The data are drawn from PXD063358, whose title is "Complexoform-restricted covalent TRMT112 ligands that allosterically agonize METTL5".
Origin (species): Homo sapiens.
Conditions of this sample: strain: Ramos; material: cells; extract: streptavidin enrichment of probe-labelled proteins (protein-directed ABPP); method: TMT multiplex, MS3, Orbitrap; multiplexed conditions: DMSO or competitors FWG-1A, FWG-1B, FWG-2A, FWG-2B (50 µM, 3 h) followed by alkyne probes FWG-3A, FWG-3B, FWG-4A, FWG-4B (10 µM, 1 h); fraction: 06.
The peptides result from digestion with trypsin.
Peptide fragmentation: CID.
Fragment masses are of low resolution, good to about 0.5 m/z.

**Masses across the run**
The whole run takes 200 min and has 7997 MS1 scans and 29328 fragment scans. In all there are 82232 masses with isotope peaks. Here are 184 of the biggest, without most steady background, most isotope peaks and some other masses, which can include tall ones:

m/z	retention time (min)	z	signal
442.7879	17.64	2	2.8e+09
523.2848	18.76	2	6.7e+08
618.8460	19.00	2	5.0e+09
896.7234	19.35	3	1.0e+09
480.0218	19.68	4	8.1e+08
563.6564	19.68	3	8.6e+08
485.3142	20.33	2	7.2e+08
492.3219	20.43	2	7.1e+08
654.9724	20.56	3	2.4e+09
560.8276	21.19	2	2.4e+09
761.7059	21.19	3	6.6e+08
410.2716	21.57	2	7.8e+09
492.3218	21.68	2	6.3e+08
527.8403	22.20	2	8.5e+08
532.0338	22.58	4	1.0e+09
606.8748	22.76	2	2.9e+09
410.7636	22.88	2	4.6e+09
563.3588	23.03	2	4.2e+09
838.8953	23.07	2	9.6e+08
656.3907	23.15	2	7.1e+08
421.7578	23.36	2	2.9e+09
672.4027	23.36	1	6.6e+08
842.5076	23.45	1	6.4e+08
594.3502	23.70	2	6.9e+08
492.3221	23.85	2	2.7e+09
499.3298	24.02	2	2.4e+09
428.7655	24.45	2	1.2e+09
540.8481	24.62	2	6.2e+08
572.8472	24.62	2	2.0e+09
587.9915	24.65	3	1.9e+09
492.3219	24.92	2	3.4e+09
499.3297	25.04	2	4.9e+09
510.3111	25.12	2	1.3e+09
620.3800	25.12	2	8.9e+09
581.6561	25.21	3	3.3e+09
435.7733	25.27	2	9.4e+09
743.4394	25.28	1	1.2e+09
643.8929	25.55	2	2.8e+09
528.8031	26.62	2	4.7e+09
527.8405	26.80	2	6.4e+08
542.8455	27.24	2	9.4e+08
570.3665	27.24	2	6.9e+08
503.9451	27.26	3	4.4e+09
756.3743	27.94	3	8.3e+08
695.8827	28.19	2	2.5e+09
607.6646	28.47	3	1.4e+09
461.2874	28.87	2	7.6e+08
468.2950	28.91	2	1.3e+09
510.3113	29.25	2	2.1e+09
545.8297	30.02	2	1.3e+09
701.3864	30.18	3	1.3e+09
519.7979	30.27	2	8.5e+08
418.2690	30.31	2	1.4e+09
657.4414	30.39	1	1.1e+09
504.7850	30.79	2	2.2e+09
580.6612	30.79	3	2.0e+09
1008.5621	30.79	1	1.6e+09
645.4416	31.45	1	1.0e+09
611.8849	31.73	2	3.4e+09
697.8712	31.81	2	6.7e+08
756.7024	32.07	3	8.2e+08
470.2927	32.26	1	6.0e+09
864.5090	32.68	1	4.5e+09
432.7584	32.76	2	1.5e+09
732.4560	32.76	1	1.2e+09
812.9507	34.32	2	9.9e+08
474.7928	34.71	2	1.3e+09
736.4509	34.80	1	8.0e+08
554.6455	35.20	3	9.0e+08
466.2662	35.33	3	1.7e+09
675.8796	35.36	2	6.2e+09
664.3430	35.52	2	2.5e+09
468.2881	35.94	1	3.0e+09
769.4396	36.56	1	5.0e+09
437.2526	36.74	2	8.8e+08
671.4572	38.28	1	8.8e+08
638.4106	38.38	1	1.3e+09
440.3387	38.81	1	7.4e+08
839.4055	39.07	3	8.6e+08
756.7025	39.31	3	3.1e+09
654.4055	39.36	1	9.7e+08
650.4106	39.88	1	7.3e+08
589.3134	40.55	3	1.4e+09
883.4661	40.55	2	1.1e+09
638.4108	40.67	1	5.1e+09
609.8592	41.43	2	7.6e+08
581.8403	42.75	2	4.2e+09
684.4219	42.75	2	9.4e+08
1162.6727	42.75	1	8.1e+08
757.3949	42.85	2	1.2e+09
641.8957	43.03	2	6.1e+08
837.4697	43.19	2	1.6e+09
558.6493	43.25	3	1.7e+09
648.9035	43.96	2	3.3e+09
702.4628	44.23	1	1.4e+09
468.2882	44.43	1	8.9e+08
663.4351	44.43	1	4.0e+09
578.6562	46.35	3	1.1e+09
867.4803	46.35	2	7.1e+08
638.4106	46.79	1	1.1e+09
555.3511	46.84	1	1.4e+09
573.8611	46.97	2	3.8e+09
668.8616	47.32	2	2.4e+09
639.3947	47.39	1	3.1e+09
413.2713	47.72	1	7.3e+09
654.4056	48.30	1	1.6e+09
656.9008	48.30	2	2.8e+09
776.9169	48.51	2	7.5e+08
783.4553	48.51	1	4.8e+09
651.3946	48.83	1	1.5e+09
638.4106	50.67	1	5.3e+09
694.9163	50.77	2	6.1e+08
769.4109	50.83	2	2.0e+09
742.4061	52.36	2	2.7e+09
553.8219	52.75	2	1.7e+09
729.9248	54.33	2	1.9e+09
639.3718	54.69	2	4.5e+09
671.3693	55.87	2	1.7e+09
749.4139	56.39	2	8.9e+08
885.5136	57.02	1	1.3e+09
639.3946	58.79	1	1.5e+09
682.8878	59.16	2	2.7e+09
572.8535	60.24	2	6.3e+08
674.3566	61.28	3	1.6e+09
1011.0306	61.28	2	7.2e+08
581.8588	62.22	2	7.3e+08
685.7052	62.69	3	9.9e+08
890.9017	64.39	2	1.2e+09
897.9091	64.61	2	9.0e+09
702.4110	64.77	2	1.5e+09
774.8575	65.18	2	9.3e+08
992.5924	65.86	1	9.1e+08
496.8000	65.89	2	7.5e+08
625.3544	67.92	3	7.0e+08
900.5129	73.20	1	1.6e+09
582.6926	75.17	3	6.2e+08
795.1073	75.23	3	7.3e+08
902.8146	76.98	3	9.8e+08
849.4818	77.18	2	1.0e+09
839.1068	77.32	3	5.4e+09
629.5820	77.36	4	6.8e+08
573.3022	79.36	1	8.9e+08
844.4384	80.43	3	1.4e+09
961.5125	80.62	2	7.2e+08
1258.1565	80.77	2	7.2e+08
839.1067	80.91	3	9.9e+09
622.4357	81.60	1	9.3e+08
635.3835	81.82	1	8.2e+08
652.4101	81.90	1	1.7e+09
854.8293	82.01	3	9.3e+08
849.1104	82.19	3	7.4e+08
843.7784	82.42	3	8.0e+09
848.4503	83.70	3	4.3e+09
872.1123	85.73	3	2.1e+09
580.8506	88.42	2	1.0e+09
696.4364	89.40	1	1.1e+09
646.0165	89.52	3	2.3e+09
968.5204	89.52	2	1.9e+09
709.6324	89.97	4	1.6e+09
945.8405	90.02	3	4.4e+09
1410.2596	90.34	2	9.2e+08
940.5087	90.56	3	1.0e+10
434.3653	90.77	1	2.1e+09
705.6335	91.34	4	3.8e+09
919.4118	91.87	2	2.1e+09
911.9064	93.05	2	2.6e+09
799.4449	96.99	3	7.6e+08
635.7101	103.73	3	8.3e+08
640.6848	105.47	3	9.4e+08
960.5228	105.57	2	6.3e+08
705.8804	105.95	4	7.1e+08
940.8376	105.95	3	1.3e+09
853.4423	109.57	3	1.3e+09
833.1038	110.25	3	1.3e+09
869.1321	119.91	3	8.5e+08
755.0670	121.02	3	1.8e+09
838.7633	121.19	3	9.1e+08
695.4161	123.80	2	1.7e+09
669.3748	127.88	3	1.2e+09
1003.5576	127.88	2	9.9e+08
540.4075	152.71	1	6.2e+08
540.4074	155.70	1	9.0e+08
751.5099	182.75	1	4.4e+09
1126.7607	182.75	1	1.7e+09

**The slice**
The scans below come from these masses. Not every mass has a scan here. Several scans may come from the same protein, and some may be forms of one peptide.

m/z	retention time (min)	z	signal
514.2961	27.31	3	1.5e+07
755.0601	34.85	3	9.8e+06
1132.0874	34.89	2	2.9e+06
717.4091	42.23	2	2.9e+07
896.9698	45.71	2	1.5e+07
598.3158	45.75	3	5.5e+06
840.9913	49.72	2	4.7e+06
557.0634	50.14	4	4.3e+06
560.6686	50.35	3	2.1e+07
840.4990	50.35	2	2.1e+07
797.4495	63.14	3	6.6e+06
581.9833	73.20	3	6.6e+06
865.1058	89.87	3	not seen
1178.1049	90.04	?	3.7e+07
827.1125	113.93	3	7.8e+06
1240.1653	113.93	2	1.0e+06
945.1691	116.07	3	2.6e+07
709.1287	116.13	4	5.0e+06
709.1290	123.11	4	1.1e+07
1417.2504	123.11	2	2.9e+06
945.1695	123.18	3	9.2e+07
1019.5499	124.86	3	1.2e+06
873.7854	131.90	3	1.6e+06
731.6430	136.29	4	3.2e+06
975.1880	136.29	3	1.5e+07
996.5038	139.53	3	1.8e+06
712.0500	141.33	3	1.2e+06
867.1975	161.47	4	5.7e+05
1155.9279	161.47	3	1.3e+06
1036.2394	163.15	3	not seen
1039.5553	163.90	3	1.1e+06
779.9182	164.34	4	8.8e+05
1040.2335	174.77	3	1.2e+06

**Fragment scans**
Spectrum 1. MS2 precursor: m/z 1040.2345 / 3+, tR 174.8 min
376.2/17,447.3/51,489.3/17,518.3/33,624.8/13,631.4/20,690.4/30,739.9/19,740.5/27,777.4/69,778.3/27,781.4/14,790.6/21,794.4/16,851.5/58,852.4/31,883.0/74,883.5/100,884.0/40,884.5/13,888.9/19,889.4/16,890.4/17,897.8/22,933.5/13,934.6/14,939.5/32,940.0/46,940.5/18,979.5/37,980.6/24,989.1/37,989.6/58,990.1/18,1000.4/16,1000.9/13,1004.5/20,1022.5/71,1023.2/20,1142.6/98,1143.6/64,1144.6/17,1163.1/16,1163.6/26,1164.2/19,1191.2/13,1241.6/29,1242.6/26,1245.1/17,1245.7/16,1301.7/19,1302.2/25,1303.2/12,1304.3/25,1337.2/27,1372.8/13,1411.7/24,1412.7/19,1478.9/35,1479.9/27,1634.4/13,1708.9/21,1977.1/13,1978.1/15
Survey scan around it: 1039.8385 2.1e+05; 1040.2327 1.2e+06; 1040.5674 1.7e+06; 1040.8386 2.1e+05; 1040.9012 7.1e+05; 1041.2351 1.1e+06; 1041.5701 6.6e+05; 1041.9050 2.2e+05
Marked peaks: {"447.3": "y4", "518.3": "y5 +A", "631.4": "y6 +L", "794.4": "y7 +Y", "851.5": "y8 +G", "979.5": "y9 +Q", "1142.6": "y10 +Y", "1241.6": "y11 +V", "1411.7": "y13 +GL", "1000.4": "y18^2", "489.3": "b2 +(tmtpro)-AL", "933.5": "b6", "1478.9": "b11", "790.6": "b12^2 +T", "883.5": "b14^2 +QG", "940.0": "b15^2 +L", "1977.1": "b16 +V", "989.1": "b16^2", "1163.6": "b19^2 +YQG", "1245.1": "b20^2 +Y", "1301.7": "b21^2 +L", "1337.2": "b22^2 +A", "777.4": "y7-17", "376.2": "y3 or b1", "778.3": "y7-17 iso1", "852.4": "y8 iso1", "980.6": "y9 iso1", "1143.6": "y10 iso1", "1242.6": "y11 iso1", "1412.7": "y13 iso1", "1479.9": "b11 iso1", "1978.1": "b16 iso1"}
Plausible peptides:
1. (tmtpro)-ALPFSLVSM(ox)LVTQGLVYQGYLAANSR (almost certain)

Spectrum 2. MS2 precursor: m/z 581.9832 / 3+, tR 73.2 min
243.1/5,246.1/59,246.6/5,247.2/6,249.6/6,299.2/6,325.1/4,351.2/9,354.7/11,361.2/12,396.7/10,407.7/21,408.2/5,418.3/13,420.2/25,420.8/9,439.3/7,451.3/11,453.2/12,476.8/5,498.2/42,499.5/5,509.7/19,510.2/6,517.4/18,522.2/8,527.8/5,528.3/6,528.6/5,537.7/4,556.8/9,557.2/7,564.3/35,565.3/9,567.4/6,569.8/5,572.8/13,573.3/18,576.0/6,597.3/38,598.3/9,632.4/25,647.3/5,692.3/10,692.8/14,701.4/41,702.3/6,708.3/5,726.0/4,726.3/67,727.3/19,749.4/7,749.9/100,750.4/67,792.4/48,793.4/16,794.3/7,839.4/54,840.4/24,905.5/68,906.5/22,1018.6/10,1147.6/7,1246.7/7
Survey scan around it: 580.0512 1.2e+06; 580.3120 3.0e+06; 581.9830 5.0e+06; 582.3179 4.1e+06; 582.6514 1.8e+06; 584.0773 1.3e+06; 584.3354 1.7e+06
Marked peaks: {"246.1": "y2 +AR", "361.2": "y3 +D", "498.2": "y4 +H", "249.6": "y4^2", "597.3": "y5 +V", "299.2": "y5^2", "726.3": "y6 +E", "839.4": "y7 +I", "420.2": "y7^2", "476.8": "y8^2 +I", "556.8": "y9^2 +C(cam)", "418.3": "b1 +(tmtpro)-L", "517.4": "b2 +V", "632.4": "b3 +D", "792.4": "b4 +C(cam)", "396.7": "b4^2", "905.5": "b5 +I", "453.2": "b5^2", "1018.6": "b6 +I", "509.7": "b6^2", "1147.6": "b7 +E", "1246.7": "b8 +V", "692.8": "b9^2 +H", "749.9": "b10^2 +D", "708.3": "y6-18", "354.7": "y6-18^2", "598.3": "y5 iso1", "727.3": "y6 iso1", "793.4": "b4 iso1", "840.4": "y7 iso1", "906.5": "b5 iso1"}
Plausible peptides:
1. (tmtpro)-LVDC(cam)IIEVHDAR (almost certain)

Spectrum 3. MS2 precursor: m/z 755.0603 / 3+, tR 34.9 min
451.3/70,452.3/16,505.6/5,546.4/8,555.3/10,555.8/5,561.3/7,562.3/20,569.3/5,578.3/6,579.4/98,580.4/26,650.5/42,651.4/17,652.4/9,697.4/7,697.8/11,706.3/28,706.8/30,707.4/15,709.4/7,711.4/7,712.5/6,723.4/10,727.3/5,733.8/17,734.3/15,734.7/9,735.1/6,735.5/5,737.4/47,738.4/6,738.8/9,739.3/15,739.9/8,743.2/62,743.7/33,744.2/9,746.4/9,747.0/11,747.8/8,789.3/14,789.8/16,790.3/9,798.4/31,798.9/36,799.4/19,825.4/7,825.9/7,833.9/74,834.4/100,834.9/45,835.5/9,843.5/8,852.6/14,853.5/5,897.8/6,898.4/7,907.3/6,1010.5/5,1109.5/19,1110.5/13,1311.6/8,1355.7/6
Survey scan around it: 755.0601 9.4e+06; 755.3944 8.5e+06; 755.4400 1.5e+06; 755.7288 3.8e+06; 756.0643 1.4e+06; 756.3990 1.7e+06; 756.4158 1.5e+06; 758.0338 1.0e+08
Marked peaks: {"451.3": "y1 +K(tmtpro)", "579.4": "y2 +Q", "650.5": "y3 +A", "852.6": "y5 +TT", "546.4": "b3 +(tmtpro)-GPS", "709.4": "b4 +Y", "1010.5": "b7 +GED", "1109.5": "b8 +V", "555.3": "b8^2", "706.3": "b11^2 +SNT", "561.3": "y2-18", "562.3": "y2-17", "697.4": "b11-18^2", "798.4": "b13-18^2", "833.9": "b14-18^2", "452.3": "y1 iso1", "580.4": "y2 iso1", "651.4": "y3 iso1", "853.5": "y5 iso1", "1110.5": "b8 iso1"}
Plausible peptides:
1. (tmtpro)-GPSYGEDVSNTTTAQK(tmtpro) (almost certain)

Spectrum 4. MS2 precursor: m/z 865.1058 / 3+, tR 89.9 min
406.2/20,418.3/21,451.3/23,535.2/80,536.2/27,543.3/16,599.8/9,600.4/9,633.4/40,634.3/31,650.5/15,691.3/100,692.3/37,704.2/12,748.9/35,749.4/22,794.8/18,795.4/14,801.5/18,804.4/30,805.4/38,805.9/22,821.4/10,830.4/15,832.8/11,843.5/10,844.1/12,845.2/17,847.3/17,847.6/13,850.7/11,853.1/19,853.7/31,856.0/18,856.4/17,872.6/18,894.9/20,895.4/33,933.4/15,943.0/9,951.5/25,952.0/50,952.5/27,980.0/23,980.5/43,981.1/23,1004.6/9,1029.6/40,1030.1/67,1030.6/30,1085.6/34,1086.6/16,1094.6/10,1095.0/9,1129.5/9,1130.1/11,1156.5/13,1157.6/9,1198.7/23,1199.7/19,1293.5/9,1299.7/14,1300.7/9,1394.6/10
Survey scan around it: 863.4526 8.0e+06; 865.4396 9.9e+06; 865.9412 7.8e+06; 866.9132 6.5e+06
Marked peaks: {"406.2": "y3 +AC(cam)R", "535.2": "y4 +E", "634.3": "y5 +V", "691.3": "y6 +G", "804.4": "y7 +L", "933.4": "y8 +E", "1004.6": "y9 +A", "1293.5": "y11 +C(cam)E", "1394.6": "y12 +T", "418.3": "b1 +(tmtpro)-L", "633.4": "b3 +SQ", "801.5": "b5 +PA", "872.6": "b6 +A", "1085.6": "b9 +GGV", "1198.7": "b10 +L", "1299.7": "b11 +T", "650.5": "b11^2", "830.4": "b14^2 +C(cam)EA", "895.4": "b15^2 +E", "952.0": "b16^2 +L", "980.0": "b17^2 +G", "1029.6": "b18^2 +V", "1130.1": "b20^2 +EA", "821.4": "b14-18^2", "536.2": "y4 iso1", "692.3": "y6 iso1", "1086.6": "b9 iso1", "1199.7": "b10 iso1", "1300.7": "b11 iso1"}
Plausible peptides:
1. (tmtpro)-LSQPAAGGVLTC(cam)EAELGVEAC(cam)R picked at isotope +1 (almost certain)

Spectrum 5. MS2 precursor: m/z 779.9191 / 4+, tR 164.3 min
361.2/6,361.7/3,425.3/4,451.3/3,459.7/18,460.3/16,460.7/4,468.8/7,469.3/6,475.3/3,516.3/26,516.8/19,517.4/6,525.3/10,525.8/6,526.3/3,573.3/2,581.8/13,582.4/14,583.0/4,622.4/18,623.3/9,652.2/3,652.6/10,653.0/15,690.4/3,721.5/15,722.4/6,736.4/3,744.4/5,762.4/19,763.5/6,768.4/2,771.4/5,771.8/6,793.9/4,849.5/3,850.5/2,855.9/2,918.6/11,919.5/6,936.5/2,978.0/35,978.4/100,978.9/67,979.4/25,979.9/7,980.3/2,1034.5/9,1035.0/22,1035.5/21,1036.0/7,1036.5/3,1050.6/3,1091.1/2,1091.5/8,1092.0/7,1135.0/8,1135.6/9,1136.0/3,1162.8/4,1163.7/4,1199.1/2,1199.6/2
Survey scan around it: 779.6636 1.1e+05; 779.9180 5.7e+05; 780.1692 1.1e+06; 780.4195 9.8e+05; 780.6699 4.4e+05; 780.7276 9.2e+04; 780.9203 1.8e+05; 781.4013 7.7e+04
Marked peaks: {"425.3": "y3 +LHR", "460.3": "y12^3", "516.8": "y14^3 +VA", "978.4": "y17^2 +PFY", "652.6": "y17^3", "1035.0": "y18^2 +I", "1091.5": "y19^2 +L", "475.3": "b2 +(tmtpro)-GI", "622.4": "b3 +F", "721.5": "b4 +V", "849.5": "b5 +Q", "936.5": "b6 +S", "1162.8": "b8 +LI", "918.6": "b6-18", "623.3": "b3 iso1", "722.4": "b4 iso1"}
Plausible peptides:
1. (tmtpro)-GIFVQSLIPFYVATSM(ox)TAPSNFLHR (almost certain)

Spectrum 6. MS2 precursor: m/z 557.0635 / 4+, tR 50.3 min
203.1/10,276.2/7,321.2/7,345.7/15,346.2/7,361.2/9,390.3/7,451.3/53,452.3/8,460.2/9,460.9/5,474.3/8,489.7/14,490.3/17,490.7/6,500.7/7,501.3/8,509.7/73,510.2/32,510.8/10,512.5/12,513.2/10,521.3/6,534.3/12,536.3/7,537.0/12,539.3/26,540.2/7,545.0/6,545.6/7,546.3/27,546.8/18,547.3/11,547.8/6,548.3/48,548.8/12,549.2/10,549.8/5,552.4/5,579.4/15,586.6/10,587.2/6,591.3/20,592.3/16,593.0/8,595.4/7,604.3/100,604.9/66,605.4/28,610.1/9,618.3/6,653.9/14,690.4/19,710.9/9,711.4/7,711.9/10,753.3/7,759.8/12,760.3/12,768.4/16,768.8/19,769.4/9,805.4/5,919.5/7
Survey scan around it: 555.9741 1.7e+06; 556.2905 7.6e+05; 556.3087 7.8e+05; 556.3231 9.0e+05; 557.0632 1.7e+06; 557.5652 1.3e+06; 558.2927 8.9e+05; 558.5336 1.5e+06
Marked peaks: {"451.3": "y1 +K(tmtpro)", "390.3": "y4^2 +ATR", "490.3": "y6^2 +EA", "604.3": "y8^2 +DL", "653.9": "y9^2 +V", "710.9": "y10^2 +N", "768.8": "y11^2 +D", "534.3": "b3 +(tmtpro)-AGT", "591.3": "b4 +G", "690.4": "b5 +V", "805.4": "b6 +D", "919.5": "b7 +N", "509.7": "b8^2 +V", "500.7": "b8-18^2", "452.3": "y1 iso1"}
Plausible peptides:
1. (tmtpro)-AGTGVDNVDLEAATRK(tmtpro) (almost certain)

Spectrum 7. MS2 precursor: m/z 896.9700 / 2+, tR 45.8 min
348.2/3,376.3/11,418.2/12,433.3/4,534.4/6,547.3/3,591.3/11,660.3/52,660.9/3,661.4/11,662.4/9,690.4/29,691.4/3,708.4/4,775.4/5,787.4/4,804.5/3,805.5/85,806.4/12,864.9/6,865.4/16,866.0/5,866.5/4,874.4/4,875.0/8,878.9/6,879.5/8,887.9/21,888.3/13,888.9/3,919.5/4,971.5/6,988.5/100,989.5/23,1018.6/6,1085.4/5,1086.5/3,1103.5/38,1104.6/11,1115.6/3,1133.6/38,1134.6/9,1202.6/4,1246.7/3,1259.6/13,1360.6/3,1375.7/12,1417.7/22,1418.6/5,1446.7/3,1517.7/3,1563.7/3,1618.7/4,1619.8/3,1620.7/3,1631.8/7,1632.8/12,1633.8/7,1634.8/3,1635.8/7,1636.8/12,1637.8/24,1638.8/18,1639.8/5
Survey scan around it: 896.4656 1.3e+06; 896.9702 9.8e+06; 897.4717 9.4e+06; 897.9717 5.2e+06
Relative to scan 6, this peptide measures about 432.30 Da lighter. Shared peaks include scan 6's b3, b4, b5, b6 and b7.
Marked peaks: {"418.2": "y4", "547.3": "y5 +E", "660.3": "y6 +L", "775.4": "y7 +D", "874.4": "y8 +V", "988.5": "y9 +N", "1103.5": "y10 +D", "1202.6": "y11 +V", "1259.6": "y12 +G", "1360.6": "y13 +T", "1417.7": "y14 +G", "376.3": "b1 +(tmtpro)-A", "433.3": "b2 +G", "534.4": "b3 +T", "591.3": "b4 +G", "690.4": "b5 +V", "805.5": "b6 +D", "919.5": "b7 +N", "1018.6": "b8 +V", "1133.6": "b9 +D", "1246.7": "b10 +L", "1375.7": "b11 +E", "1446.7": "b12 +A", "1517.7": "b13 +A", "1618.7": "b14 +T", "971.5": "y9-17", "787.4": "b6-18", "1115.6": "b9-18", "348.2": "a1", "887.9": "precursor-18^2", "691.4": "b5 iso1", "806.4": "b6 iso1", "989.5": "y9 iso1", "1104.6": "y10 iso1", "1134.6": "b9 iso1", "1418.6": "y14 iso1", "1619.8": "b14 iso1"}
Plausible peptides:
1. (tmtpro)-AGTGVDNVDLEAATR (almost certain)

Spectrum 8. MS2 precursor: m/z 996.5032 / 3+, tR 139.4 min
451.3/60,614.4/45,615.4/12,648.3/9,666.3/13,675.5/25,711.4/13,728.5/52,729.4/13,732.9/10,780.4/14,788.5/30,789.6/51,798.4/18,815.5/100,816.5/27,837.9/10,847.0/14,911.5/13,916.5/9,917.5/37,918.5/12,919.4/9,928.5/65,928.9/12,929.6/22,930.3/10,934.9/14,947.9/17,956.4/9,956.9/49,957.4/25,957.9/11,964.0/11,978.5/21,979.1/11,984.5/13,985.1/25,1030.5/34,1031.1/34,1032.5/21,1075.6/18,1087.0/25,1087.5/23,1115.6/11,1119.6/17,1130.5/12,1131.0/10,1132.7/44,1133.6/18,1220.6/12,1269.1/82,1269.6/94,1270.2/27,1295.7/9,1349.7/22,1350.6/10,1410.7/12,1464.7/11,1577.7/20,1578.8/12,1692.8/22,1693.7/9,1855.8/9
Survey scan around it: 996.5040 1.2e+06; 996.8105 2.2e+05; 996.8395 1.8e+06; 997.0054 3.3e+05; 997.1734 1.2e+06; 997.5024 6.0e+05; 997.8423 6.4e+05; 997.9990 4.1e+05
Marked peaks: {"451.3": "y1 +K(tmtpro)", "614.4": "y2 +Y", "728.5": "y3 +N", "815.5": "y4 +S", "1075.6": "y6 +FL", "1132.7": "y7 +G", "1295.7": "y8 +Y", "648.3": "y8^2", "1410.7": "y9 +D", "934.9": "y13^2", "978.5": "y14^2 +S", "675.5": "b3 +(tmtpro)-EQL", "788.5": "b4 +L", "917.5": "b5 +E", "1032.5": "b6 +D", "1119.6": "b7 +S", "1220.6": "b8 +T", "1349.7": "b9 +E", "1464.7": "b10 +D", "732.9": "b10^2", "1577.7": "b11 +L", "789.6": "b11^2", "1692.8": "b12 +D", "847.0": "b12^2", "1855.8": "b13 +Y", "956.9": "b14^2 +G", "1030.5": "b15^2 +F", "1087.0": "b16^2 +L", "1130.5": "b17^2 +S", "1269.6": "b19^2 +NY", "711.4": "y3-17", "798.4": "y4-17", "911.5": "y5-17", "1115.6": "y7-17", "780.4": "b11-18^2", "837.9": "b12-18^2", "928.5": "y5 or b13^2", "615.4": "y2 iso1", "729.4": "y3 iso1", "816.5": "y4 iso1", "918.5": "b5 iso1", "1133.6": "y7 iso1", "1350.6": "b9 iso1", "1578.8": "b11 iso1", "1693.7": "b12 iso1"}
Plausible peptides:
1. (tmtpro)-EQLLEDSTEDLDYGFLSNYK(tmtpro) (almost certain)

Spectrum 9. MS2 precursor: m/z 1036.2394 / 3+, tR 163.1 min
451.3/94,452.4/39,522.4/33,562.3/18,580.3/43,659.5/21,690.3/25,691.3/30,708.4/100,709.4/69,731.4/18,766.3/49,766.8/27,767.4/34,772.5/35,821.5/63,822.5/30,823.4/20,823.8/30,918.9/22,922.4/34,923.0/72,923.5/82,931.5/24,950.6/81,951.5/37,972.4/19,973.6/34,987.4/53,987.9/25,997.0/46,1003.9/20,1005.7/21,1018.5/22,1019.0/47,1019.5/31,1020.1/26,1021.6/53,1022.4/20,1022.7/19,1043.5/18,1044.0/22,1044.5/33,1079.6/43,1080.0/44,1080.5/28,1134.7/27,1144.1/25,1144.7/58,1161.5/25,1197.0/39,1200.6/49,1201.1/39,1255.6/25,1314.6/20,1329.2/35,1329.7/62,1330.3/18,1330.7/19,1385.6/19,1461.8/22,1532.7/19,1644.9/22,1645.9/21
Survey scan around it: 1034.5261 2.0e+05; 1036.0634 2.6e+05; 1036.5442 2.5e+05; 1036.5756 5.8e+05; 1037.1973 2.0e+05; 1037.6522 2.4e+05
Marked peaks: {"451.3": "y1 +K(tmtpro)", "580.3": "y2 +E", "708.4": "y3 +Q", "821.5": "y4 +I", "950.6": "y5 +E", "1021.6": "y6 +A", "1134.7": "y7 +L", "823.8": "y12^2", "987.9": "y16^2", "659.5": "b3 +(tmtpro)-QLL", "772.5": "b4 +L", "731.4": "b12^2", "766.3": "b13^2 +A", "1644.9": "b14 +L", "923.0": "b16^2 +QA", "1044.0": "b18^2 +EL", "1079.6": "b19^2 +A", "1200.6": "b21^2 +EI", "1329.2": "b23^2 +QE", "562.3": "y2-18", "690.3": "y3-18", "691.3": "y3-17", "452.4": "y1 iso1", "822.5": "y4 iso1", "951.5": "y5 iso1", "1645.9": "b14 iso1"}
Plausible peptides:
1. (tmtpro)-QLLLSADSGAEAALQAELAEIQEK(tmtpro) (almost certain)

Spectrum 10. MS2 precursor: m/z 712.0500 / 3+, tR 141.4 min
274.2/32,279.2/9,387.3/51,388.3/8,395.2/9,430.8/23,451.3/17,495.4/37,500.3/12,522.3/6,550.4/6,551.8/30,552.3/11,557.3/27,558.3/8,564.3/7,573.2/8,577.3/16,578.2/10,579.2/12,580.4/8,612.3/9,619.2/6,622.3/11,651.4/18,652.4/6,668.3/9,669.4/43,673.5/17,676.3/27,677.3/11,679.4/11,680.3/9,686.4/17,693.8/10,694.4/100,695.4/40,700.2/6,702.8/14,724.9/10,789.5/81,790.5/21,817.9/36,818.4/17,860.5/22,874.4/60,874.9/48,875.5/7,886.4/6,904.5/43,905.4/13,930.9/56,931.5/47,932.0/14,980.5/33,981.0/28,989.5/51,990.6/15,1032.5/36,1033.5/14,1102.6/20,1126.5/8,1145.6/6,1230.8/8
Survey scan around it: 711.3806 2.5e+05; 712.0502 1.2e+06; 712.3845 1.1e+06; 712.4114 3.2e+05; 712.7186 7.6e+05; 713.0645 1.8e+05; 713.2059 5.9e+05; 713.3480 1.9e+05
Marked peaks: {"274.2": "y2 +VR", "387.3": "y3 +I", "500.3": "y4 +L", "557.3": "y5 +G", "279.2": "y5^2", "686.4": "y6 +E", "904.5": "y8 +DC", "1032.5": "y9 +Q", "1145.6": "y10 +L", "573.2": "y10^2", "676.3": "b3 +(tmtpro)-EEL", "860.5": "b5 +IA", "989.5": "b6 +E", "1102.6": "b7 +L", "1230.8": "b8 +Q", "724.9": "b10^2 +DC", "817.9": "b12^2 +EG", "874.4": "b13^2 +L", "930.9": "b14^2 +I", "980.5": "b15^2 +V", "669.4": "y6-17", "886.4": "y8-18", "564.3": "y10-18^2", "395.2": "y7^2 or b4^2", "673.5": "y12^2 or b9^2", "789.5": "y7 or b4", "388.3": "y3 iso1", "558.3": "y5 iso1", "677.3": "b3 iso1", "905.4": "y8 iso1", "990.6": "b6 iso1", "1033.5": "y9 iso1"}
Plausible peptides:
1. (tmtpro)-EELIAELQDCEGLIVR (almost certain)

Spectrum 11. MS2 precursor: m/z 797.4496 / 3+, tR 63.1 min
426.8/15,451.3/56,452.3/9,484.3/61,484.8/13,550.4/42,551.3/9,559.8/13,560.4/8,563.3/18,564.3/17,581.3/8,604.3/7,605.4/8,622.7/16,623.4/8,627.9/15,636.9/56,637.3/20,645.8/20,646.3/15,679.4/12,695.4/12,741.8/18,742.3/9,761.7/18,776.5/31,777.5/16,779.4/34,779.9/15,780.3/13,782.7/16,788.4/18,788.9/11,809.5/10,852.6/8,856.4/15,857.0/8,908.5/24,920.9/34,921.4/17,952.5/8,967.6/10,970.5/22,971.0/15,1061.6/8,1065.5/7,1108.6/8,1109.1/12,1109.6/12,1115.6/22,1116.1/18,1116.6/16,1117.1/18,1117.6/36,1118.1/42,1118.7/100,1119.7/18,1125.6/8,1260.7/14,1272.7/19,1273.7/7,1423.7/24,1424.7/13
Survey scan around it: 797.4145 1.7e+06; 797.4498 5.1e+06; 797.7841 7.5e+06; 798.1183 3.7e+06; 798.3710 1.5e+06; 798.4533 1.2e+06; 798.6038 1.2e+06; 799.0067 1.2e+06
Marked peaks: {"451.3": "y1 +K(tmtpro)", "550.4": "y2 +V", "679.4": "y3 +E", "908.5": "y5 +DN", "1118.7": "y7 +PL", "559.8": "y7^2", "1423.7": "y10 +GTF", "852.6": "b2 +(tmtpro)-K(tmtpro)D", "426.8": "b2^2", "967.6": "b3 +D", "484.3": "b3^2", "1125.6": "b5 +GT", "563.3": "b5^2", "1272.7": "b6 +F", "636.9": "b6^2", "741.8": "b8^2 +PL", "856.4": "b10^2 +DN", "920.9": "b11^2 +E", "970.5": "b12^2 +V", "1108.6": "b5-17", "627.9": "b6-18^2", "452.3": "y1 iso1", "551.3": "y2 iso1", "1119.7": "y7 iso1", "1273.7": "b6 iso1", "1424.7": "y10 iso1"}
Plausible peptides:
1. (tmtpro)-K(tmtpro)DDGTFPLDNEVK(tmtpro) (almost certain)

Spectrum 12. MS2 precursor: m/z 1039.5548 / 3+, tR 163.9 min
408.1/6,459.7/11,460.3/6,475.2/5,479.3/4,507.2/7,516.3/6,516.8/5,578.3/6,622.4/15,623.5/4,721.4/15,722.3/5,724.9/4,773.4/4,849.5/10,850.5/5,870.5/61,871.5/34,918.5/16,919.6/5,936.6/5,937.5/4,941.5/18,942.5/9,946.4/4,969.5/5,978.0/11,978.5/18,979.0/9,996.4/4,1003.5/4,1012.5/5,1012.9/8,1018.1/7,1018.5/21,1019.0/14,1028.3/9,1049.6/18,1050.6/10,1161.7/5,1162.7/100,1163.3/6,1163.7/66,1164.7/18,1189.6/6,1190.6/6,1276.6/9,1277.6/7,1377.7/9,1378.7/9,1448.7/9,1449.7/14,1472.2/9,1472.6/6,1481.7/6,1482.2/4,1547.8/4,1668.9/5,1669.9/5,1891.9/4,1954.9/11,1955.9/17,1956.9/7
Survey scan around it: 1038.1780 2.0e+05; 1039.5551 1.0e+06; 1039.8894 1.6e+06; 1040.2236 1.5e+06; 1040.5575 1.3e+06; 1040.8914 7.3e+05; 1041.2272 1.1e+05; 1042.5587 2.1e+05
The same neutral mass as scan 5, in a different charge state and at about the same time. Recurring here: that scan's b2, b3, b4, b5, b6, b8 and y17^2.
Marked peaks: {"773.4": "y6", "870.5": "y7 +P", "941.5": "y8 +A", "1189.6": "y10 +M(ox)T", "1276.6": "y11 +S", "1377.7": "y12 +T", "1448.7": "y13 +A", "724.9": "y13^2", "1547.8": "y14 +V", "1954.9": "y17 +PFY", "978.5": "y17^2", "475.2": "b2 +(tmtpro)-GI", "622.4": "b3 +F", "721.4": "b4 +V", "849.5": "b5 +Q", "936.6": "b6 +S", "1049.6": "b7 +L", "1162.7": "b8 +I", "1668.9": "b12", "1472.2": "b24^2", "408.1": "y3-17", "918.5": "b6-18", "623.5": "b3 iso1", "722.3": "b4 iso1", "850.5": "b5 iso1", "871.5": "y7 iso1", "942.5": "y8 iso1", "1050.6": "b7 iso1", "1277.6": "y11 iso1", "1378.7": "y12 iso1", "1669.9": "b12 iso1"}
Plausible peptides:
1. (tmtpro)-GIFVQSLIPFYVATSM(ox)TAPSNFLHR (almost certain)

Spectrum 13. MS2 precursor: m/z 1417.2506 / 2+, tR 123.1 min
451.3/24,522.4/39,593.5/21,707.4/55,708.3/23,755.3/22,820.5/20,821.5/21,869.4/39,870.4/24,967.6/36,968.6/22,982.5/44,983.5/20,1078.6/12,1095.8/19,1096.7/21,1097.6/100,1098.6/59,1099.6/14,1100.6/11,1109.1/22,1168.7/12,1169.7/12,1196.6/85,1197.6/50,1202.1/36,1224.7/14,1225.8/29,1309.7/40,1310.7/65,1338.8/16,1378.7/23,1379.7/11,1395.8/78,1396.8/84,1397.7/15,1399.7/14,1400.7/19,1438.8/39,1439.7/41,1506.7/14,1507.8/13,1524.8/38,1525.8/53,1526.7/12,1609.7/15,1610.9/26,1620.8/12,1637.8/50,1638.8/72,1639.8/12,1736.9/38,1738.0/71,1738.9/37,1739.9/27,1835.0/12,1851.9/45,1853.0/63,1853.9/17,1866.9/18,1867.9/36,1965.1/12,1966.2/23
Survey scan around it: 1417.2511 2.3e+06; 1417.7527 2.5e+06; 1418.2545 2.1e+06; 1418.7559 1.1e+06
Marked peaks: {"451.3": "y1 +K(tmtpro)", "1097.6": "y7", "1438.8": "y10 +LDI", "1610.9": "y12 +AT", "1738.9": "y13 +Q", "1851.9": "y14 +L", "1965.1": "y15 +L", "982.5": "b6", "1095.8": "b7 +L", "1395.8": "b10 +QAT", "1736.9": "b13 +LDI", "1835.0": "y14-17", "1078.6": "b7-17", "1378.7": "b10-17", "593.5": "a3", "869.4": "b5 or y5", "983.5": "b6 iso1", "1098.6": "y7 iso1", "1379.7": "b10-17 iso1", "1396.8": "b10 iso1", "1439.7": "y10 iso1", "1739.9": "y13 iso1", "1853.0": "y14 iso1"}
Plausible peptides:
1. (tmtpro)-DNSM(ox)TLLQATLDIVETETSK(tmtpro) (highly likely)

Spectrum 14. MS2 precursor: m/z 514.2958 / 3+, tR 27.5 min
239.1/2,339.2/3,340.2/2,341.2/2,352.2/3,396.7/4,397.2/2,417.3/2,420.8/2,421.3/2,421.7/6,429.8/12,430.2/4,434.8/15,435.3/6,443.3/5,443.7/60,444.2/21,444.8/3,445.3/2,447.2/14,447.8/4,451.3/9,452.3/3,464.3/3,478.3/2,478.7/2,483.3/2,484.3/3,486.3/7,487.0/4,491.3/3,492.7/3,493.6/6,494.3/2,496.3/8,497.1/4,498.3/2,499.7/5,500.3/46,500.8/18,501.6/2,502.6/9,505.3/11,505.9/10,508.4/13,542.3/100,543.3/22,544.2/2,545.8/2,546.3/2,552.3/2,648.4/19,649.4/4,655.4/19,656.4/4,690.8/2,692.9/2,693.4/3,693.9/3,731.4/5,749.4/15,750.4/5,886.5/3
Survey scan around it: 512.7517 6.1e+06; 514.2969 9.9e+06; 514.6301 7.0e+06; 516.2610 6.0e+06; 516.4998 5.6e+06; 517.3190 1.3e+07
Marked peaks: {"542.3": "y5", "655.4": "y6 +L", "396.7": "y7^2 +H", "447.2": "y8^2 +T", "749.4": "b4", "886.5": "b5 +H", "443.7": "b5^2", "500.3": "b6^2 +L", "434.8": "b5-18^2", "648.4": "b3 or b9^2", "508.4": "precursor-18^3", "543.3": "y5 iso1", "656.4": "y6 iso1", "750.4": "b4 iso1"}
Plausible peptides:
1. (tmtpro)-LTETHLPAQAR (almost certain)

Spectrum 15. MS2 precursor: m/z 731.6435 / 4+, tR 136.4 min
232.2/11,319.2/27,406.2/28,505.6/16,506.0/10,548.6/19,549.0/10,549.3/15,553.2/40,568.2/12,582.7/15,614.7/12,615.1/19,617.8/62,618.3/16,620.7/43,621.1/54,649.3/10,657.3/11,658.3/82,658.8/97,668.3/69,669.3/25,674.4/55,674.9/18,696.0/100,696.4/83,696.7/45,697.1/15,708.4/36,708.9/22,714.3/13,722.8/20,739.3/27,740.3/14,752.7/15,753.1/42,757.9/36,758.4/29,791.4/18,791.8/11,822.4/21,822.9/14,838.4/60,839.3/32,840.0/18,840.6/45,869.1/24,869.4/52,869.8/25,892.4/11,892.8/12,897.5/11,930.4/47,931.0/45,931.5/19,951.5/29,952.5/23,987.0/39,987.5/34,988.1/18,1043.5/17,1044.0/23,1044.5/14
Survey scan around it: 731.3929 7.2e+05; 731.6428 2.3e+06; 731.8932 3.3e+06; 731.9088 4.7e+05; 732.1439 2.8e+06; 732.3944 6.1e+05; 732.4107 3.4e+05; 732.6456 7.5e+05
Marked peaks: {"232.2": "y2 +GR", "319.2": "y3 +S", "406.2": "y4 +S", "553.2": "y5 +F", "668.3": "y6 +D", "739.3": "y7 +A", "838.4": "y8 +V", "951.5": "y9 +I", "708.4": "b7^2", "757.9": "b8^2 +V", "822.4": "b9^2 +E", "930.4": "b11^2 +TD", "987.0": "b12^2 +I", "1043.5": "b13^2 or y16-18^2", "669.3": "y6 iso1", "740.3": "y7 iso1", "839.3": "y8 iso1"}
Plausible peptides:
1. (tmtpro)-DIADTYK(tmtpro)VETDIIVADFSSGR (almost certain)

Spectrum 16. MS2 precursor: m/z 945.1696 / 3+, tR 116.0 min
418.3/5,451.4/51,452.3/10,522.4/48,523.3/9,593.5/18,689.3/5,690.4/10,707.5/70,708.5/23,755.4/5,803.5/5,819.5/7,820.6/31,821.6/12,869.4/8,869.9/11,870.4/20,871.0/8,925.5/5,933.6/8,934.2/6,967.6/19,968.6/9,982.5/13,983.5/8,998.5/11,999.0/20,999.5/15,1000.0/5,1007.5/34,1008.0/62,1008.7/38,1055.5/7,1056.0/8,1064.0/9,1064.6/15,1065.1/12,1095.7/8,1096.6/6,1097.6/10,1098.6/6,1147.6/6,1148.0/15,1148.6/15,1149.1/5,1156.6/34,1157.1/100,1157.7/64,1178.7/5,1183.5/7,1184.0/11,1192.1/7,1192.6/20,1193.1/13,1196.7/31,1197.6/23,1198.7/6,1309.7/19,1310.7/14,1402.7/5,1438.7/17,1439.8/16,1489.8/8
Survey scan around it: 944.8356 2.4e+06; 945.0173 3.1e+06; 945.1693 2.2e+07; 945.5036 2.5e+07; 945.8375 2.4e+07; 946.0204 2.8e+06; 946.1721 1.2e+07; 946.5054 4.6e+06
The same neutral mass as scan 13, at another charge, but 7 min earlier. Shared peaks include scan 13's b6, b7, y1, y7 and y10.
Marked peaks: {"451.4": "y1 +K(tmtpro)", "998.5": "y6", "1097.6": "y7 +V", "1438.7": "y10 +LDI", "870.4": "y13^2 +QAT", "982.5": "b6", "1095.7": "b7 +L", "1148.6": "b18^2", "1192.1": "b19^2 +S", "689.3": "b10-18^2", "803.5": "b12-18^2", "593.5": "a3", "452.3": "y1 iso1", "983.5": "b6 iso1", "1096.6": "b7 iso1", "1098.6": "y7 iso1", "1439.8": "y10 iso1"}
Plausible peptides:
1. (tmtpro)-DNSM(ox)TLLQATLDIVETETSK(tmtpro) (highly likely)

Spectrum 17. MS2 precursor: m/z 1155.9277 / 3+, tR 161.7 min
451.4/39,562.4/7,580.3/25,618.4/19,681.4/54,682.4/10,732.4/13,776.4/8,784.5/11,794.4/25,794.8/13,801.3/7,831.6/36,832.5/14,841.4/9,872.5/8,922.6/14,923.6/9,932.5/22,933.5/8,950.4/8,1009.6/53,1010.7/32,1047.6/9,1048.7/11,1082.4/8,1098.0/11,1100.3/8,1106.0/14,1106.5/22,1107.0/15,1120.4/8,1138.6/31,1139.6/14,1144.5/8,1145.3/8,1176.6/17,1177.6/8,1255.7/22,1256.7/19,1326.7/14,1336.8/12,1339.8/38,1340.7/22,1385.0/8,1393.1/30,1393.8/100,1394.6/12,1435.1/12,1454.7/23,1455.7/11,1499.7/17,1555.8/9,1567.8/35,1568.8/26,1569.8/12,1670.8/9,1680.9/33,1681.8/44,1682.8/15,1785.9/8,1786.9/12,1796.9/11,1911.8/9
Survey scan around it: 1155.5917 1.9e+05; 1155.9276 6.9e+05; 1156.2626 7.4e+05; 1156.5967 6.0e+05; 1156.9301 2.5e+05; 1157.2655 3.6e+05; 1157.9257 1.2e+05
Marked peaks: {"451.4": "y1 +K(tmtpro)", "580.3": "y2 +E", "681.4": "y3 +T", "794.4": "y4 +L", "922.6": "y5 +Q", "1009.6": "y6 +S", "1255.7": "y8 +VF", "1326.7": "y9 +A", "1555.8": "y12 +GGD", "1670.8": "y13 +D", "1785.9": "y14 +D", "950.4": "y15^2 +L", "618.4": "b3 +(tmtpro)-TVL", "732.4": "b4 +N", "831.6": "b5 +V", "932.5": "b6 +T", "1047.6": "b7 +D", "1176.6": "b8 +E", "1339.8": "b9 +Y", "1454.7": "b10 +D", "1567.8": "b11 +L", "784.5": "b11^2", "1680.9": "b12 +L", "1106.5": "b18^2", "1336.8": "b22^2", "1393.1": "b23^2 +L", "562.4": "y2-18", "776.4": "y4-18", "682.4": "y3 iso1", "832.5": "b5 iso1", "923.6": "y5 iso1", "933.5": "b6 iso1", "1010.7": "y6 iso1", "1177.6": "b8 iso1", "1256.7": "y8 iso1", "1340.7": "b9 iso1", "1455.7": "b10 iso1", "1568.8": "b11 iso1"}
Plausible peptides:
1. (tmtpro)-TVLNVTDEYDLLDDGGDAVFSQLTEK(tmtpro) (almost certain)

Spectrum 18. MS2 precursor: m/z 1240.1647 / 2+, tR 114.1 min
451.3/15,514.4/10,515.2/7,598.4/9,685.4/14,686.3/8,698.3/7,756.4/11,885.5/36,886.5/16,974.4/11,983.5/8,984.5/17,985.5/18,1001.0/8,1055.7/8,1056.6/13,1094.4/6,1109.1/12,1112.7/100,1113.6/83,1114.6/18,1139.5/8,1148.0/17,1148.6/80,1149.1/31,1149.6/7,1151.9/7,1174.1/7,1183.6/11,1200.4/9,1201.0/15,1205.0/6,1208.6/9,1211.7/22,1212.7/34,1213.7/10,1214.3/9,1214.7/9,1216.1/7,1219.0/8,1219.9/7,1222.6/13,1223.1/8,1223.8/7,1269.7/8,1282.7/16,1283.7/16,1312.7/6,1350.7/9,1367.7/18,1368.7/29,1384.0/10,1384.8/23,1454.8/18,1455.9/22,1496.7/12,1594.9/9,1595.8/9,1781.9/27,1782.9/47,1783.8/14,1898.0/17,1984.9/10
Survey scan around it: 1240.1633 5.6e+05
Marked peaks: {"451.3": "y1 +K(tmtpro)", "598.4": "y2 +F", "685.4": "y3 +S", "756.4": "y4 +A", "885.5": "y5 +E", "984.5": "y6 +V", "1055.7": "y7 +A", "1112.7": "y8 +G", "1211.7": "y9 +V", "1282.7": "y10 +A", "1384.0": "y11 +T", "1454.8": "y12 +A", "1781.9": "y15 +PTE", "1148.6": "y20^2", "1183.6": "y21^2 +A", "698.3": "b7", "1367.7": "b14", "1594.9": "b17 +GAV", "983.5": "y17-18^2", "686.3": "y3 iso1", "886.5": "y5 iso1", "1113.6": "y8 iso1", "1283.7": "y10 iso1", "1595.8": "b17 iso1"}
Plausible peptides:
1. LAPITSDPTEATAVGAVEASFK(tmtpro) (almost certain)

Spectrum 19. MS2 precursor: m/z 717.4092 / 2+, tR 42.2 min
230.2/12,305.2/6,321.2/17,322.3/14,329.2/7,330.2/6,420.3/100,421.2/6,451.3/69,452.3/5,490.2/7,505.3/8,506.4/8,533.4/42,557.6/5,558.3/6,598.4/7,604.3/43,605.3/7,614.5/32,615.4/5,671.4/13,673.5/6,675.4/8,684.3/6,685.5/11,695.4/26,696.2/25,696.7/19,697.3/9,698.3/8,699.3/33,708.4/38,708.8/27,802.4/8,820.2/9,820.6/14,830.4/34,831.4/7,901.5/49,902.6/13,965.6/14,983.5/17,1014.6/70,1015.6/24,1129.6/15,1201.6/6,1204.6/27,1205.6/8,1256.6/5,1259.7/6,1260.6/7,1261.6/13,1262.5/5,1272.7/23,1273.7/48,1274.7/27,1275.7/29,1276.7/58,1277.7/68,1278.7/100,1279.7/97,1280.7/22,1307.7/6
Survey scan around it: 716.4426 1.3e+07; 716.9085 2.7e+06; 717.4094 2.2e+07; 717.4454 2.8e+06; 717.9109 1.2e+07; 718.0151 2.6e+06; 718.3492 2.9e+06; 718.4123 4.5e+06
Marked peaks: {"451.3": "y1 +K(tmtpro)", "614.5": "y2 +Y", "830.4": "y4 +DT", "901.5": "y5 +A", "1014.6": "y6 +I", "420.3": "b1 +(tmtpro)-D", "533.4": "b2 +I", "604.3": "b3 +A", "820.6": "b5 +DT", "983.5": "b6 +Y", "802.4": "b5-18", "965.6": "b6-18", "505.3": "a2", "708.4": "precursor-18^2", "421.2": "b1 iso1", "452.3": "y1 iso1", "605.3": "b3 iso1", "615.4": "y2 iso1", "831.4": "y4 iso1", "902.6": "y5 iso1", "1015.6": "y6 iso1"}
Plausible peptides:
1. (tmtpro)-DIADTYK(tmtpro) (highly likely)

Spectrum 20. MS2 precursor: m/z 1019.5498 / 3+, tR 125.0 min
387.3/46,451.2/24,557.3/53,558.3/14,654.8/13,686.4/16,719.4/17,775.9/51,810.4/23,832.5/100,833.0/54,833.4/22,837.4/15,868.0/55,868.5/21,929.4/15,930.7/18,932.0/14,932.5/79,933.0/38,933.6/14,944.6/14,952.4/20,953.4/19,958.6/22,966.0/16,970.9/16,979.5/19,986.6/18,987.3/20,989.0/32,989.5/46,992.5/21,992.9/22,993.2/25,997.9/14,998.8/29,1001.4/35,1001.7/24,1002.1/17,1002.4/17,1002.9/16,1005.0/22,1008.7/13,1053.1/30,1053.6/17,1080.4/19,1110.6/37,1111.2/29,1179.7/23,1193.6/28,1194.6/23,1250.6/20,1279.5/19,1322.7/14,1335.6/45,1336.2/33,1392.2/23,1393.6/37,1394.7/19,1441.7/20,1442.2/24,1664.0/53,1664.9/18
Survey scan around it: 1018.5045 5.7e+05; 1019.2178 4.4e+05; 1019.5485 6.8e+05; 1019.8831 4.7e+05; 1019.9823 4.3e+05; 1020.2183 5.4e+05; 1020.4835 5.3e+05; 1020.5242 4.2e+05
Compared with scan 10, the neutral mass is about 922.50 Da heavier. Shared peaks include scan 10's y3, y5 and y6. Moved by the same mass, divided by the ion's charge: that scan's b12^2 to 1279.5 (b17^2 here), b13^2 to 1335.6 (b18^2 here), b14^2 to 1392.2 (b19^2 here), b15^2 to 1442.2 (b20^2 here).
Marked peaks: {"387.3": "y3 +IVR", "557.3": "y5 +GL", "686.4": "y6 +E", "837.4": "y7 +C(triox)", "952.4": "y8 +D", "1080.4": "y9 +Q", "1193.6": "y10 +L", "1322.7": "y11 +E", "1393.6": "y12 +A", "810.4": "y14^2 +LI", "1179.7": "b5", "654.8": "b6^2 +E", "775.9": "b8^2 +EL", "1664.0": "b9 +I", "832.5": "b9^2", "868.0": "b10^2 +A", "932.5": "b11^2 +E", "989.5": "b12^2 +L", "1053.1": "b13^2 +Q", "1110.6": "b14^2 +D", "1250.6": "b16^2 +C(triox)E", "1279.5": "b17^2 +G", "1335.6": "b18^2 +L", "1392.2": "b19^2 +I", "1442.2": "b20^2 +V", "719.4": "b7^2 or a4", "558.3": "y5 iso1", "1194.6": "y10 iso1", "1394.7": "y12 iso1", "1664.9": "b9 iso1"}
Plausible peptides:
1. (tmtpro)-QNLSK(tmtpro)EELIAELQDC(triox)EGLIVR (highly likely)

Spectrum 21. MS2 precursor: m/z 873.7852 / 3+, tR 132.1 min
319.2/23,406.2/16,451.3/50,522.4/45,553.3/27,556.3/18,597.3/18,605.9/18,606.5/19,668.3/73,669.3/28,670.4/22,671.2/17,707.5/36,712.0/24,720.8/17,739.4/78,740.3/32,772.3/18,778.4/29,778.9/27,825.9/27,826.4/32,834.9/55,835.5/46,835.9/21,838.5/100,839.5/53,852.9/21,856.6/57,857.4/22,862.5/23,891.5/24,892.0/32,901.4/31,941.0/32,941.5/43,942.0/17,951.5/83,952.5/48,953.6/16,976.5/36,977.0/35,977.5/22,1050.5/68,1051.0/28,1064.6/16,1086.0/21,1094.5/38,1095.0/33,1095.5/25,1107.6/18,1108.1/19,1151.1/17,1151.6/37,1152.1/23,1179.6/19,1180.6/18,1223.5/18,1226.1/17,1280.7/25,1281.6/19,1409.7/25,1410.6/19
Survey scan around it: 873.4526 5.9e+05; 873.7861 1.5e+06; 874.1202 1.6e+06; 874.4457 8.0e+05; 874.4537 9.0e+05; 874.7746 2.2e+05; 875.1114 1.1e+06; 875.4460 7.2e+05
Against scan 15, this peptide measures about 304.21 Da lighter. Shared peaks include that scan's y3, y4, y5, y6, y7, y8 and y9. Moved by the same mass, divided by the ion's charge: scan 15's b7^2 to 556.3, b8^2 to 605.9, b11^2 to 778.4, b12^2 to 834.9.
Marked peaks: {"319.2": "y3 +SGR", "406.2": "y4 +S", "553.3": "y5 +F", "668.3": "y6 +D", "739.4": "y7 +A", "838.5": "y8 +V", "951.5": "y9 +I", "1064.6": "y10 +I", "1179.6": "y11 +D", "1280.7": "y12 +T", "1409.7": "y13 +E", "556.3": "b7^2", "605.9": "b8^2 +V", "720.8": "b10^2 +ET", "778.4": "b11^2 +D", "834.9": "b12^2 +I", "891.5": "b13^2 +I", "941.5": "b14^2 +V", "976.5": "b15^2 +A", "1108.1": "b17^2 +DF", "1151.6": "b18^2 +S", "1223.5": "b20^2 +SG", "712.0": "b10-18^2", "825.9": "b12-18^2", "669.3": "y6 iso1", "740.3": "y7 iso1", "839.5": "y8 iso1", "952.5": "y9 iso1", "1180.6": "y11 iso1", "1281.6": "y12 iso1", "1410.6": "y13 iso1"}
Plausible peptides:
1. DIADTYK(tmtpro)VETDIIVADFSSGR (almost certain)

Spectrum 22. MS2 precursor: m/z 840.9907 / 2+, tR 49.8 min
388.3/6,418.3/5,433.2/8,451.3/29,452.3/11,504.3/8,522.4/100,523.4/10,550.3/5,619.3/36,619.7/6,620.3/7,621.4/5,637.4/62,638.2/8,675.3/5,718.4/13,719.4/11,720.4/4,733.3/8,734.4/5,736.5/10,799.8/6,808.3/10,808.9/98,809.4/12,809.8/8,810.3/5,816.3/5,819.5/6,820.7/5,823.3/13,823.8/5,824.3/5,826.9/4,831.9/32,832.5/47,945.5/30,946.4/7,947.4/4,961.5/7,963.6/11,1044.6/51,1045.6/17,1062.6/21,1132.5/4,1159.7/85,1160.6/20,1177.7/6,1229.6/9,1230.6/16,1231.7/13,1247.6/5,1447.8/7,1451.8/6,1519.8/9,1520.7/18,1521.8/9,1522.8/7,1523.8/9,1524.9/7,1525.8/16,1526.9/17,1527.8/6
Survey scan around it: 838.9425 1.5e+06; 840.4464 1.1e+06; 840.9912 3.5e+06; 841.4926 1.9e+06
Marked peaks: {"451.3": "y1 +K(tmtpro)", "522.4": "y2 +A", "637.4": "y3 +N(deam)", "736.5": "y4 +V", "963.6": "y6 +NL", "1062.6": "y7 +V", "1177.7": "y8 +D", "433.2": "b1 +(tmtpro)-Q", "504.3": "b2 +A", "619.3": "b3 +D", "718.4": "b4 +V", "945.5": "b6 +NL", "1044.6": "b7 +V", "1159.7": "b8 +N(deam)", "1230.6": "b9 +A", "831.9": "precursor-18^2", "452.3": "y1 iso1", "523.4": "y2 iso1", "638.2": "y3 iso1", "946.4": "b6 iso1", "1045.6": "b7 iso1"}
Plausible peptides:
1. (tmtpro)-QADVNLVN(deam)AK(tmtpro) (almost certain)

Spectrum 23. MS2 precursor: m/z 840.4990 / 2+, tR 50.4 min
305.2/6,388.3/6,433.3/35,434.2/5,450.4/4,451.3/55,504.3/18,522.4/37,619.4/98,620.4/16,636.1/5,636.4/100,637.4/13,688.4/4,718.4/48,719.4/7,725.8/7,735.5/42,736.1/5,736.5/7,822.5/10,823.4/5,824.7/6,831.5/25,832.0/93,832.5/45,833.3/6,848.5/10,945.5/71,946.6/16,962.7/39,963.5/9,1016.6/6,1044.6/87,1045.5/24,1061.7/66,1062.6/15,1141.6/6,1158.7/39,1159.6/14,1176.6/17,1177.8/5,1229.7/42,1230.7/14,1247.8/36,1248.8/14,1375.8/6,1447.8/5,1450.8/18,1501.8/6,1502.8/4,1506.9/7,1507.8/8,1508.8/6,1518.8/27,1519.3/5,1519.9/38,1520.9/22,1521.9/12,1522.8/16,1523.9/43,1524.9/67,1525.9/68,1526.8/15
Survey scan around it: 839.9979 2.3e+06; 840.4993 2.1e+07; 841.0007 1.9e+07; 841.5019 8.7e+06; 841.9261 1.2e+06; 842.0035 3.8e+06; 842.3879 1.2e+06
Compared with scan 22, the neutral mass is about 0.98 Da lighter. Shared peaks include that scan's b1, b2, b3, b4, b6, b7, y1 and y2.
Marked peaks: {"451.3": "y1 +K(tmtpro)", "522.4": "y2 +A", "636.4": "y3 +N", "735.5": "y4 +V", "848.5": "y5 +L", "962.7": "y6 +N", "1061.7": "y7 +V", "1176.6": "y8 +D", "1247.8": "y9 +A", "433.3": "b1 +(tmtpro)-Q", "504.3": "b2 +A", "619.4": "b3 +D", "718.4": "b4 +V", "832.5": "b5 +N", "945.5": "b6 +L", "1044.6": "b7 +V", "1158.7": "b8 +N", "1229.7": "b9 +A", "1141.6": "b8-17", "1016.6": "a7", "831.5": "precursor-18^2", "620.4": "b3 iso1", "637.4": "y3 iso1", "719.4": "b4 iso1", "833.3": "b5 iso1", "946.6": "b6 iso1", "963.5": "y6 iso1", "1045.5": "b7 iso1", "1062.6": "y7 iso1", "1248.8": "y9 iso1"}
Plausible peptides:
1. (tmtpro)-QADVNLVNAK(tmtpro) (almost certain)

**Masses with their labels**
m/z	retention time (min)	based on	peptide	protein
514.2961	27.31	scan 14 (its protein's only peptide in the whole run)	(tmtpro)-LTETHLPAQAR	BUB1 (rests on one peptide)
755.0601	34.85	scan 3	(tmtpro)-GPSYGEDVSNTTTAQK(tmtpro)	PML
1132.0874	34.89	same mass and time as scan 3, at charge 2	(tmtpro)-GPSYGEDVSNTTTAQK(tmtpro)	PML
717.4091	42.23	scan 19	(tmtpro)-DIADTYK(tmtpro)	HSDL1
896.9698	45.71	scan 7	(tmtpro)-AGTGVDNVDLEAATR	PHGDH
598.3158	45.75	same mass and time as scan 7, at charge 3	(tmtpro)-AGTGVDNVDLEAATR	PHGDH
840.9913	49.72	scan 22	(tmtpro)-QADVNLVN(deam)AK(tmtpro)	PHGDH
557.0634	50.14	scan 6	(tmtpro)-AGTGVDNVDLEAATRK(tmtpro)	PHGDH
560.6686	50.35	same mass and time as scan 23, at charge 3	(tmtpro)-QADVNLVNAK(tmtpro)	PHGDH
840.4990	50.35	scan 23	(tmtpro)-QADVNLVNAK(tmtpro)	PHGDH
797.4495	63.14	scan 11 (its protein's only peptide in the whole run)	(tmtpro)-K(tmtpro)DDGTFPLDNEVK(tmtpro)	DEPTOR (rests on one peptide)
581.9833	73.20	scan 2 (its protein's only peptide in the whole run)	(tmtpro)-LVDC(cam)IIEVHDAR	MTG1 (rests on one peptide)
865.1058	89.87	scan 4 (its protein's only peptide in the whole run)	(tmtpro)-LSQPAAGGVLTC(cam)EAELGVEAC(cam)R picked at isotope +1	BUB1 (rests on one peptide)
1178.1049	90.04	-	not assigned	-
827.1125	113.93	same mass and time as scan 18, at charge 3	LAPITSDPTEATAVGAVEASFK(tmtpro)	PKM
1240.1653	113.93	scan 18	LAPITSDPTEATAVGAVEASFK(tmtpro)	PKM
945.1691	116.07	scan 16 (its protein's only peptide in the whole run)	(tmtpro)-DNSM(ox)TLLQATLDIVETETSK(tmtpro)	CYP39A1 (rests on one peptide)
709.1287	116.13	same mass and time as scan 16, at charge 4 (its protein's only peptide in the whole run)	(tmtpro)-DNSM(ox)TLLQATLDIVETETSK(tmtpro)	CYP39A1 (rests on one peptide)
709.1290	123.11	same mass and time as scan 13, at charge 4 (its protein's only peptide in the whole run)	(tmtpro)-DNSM(ox)TLLQATLDIVETETSK(tmtpro)	CYP39A1 (rests on one peptide)
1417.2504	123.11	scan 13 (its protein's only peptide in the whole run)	(tmtpro)-DNSM(ox)TLLQATLDIVETETSK(tmtpro)	CYP39A1 (rests on one peptide)
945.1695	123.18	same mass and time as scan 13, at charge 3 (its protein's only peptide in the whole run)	(tmtpro)-DNSM(ox)TLLQATLDIVETETSK(tmtpro)	CYP39A1 (rests on one peptide)
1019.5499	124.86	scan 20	(tmtpro)-QNLSK(tmtpro)EELIAELQDC(triox)EGLIVR	PHGDH
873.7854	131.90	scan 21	DIADTYK(tmtpro)VETDIIVADFSSGR	HSDL1
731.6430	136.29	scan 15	(tmtpro)-DIADTYK(tmtpro)VETDIIVADFSSGR	HSDL1
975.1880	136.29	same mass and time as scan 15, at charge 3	(tmtpro)-DIADTYK(tmtpro)VETDIIVADFSSGR	HSDL1
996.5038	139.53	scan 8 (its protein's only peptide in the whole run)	(tmtpro)-EQLLEDSTEDLDYGFLSNYK(tmtpro)	HELZ (rests on one peptide)
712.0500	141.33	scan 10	(tmtpro)-EELIAELQDCEGLIVR	PHGDH
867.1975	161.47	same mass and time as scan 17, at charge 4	(tmtpro)-TVLNVTDEYDLLDDGGDAVFSQLTEK(tmtpro)	YTHDC2
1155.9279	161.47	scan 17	(tmtpro)-TVLNVTDEYDLLDDGGDAVFSQLTEK(tmtpro)	YTHDC2
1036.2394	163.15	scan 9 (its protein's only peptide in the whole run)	(tmtpro)-QLLLSADSGAEAALQAELAEIQEK(tmtpro)	SYNE1 (rests on one peptide)
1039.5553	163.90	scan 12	(tmtpro)-GIFVQSLIPFYVATSM(ox)TAPSNFLHR	HSDL1
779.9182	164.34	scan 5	(tmtpro)-GIFVQSLIPFYVATSM(ox)TAPSNFLHR	HSDL1
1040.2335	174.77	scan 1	(tmtpro)-ALPFSLVSM(ox)LVTQGLVYQGYLAANSR	OCIAD2

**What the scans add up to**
- Scans 4 and 14: 2 peptides of Mitotic checkpoint serine/threonine-protein kinase BUB1 (BUB1, O43683). These scans cover residues 147-157 and 678-699 of its 1085 residues.
- Scans 5, 12, 15, 19 and 21: 3 peptides of Inactive hydroxysteroid dehydrogenase-like protein 1 (HSDL1, Q3SXM5). These scans cover residues 110-130 and 240-264 of its 330 residues.
- Scans 6, 7, 10, 20, 22 and 23: 5 peptides of D-3-phosphoglycerate dehydrogenase (PHGDH, O43175). These scans cover residues 34-54, 76-91 and 385-394 of its 533 residues.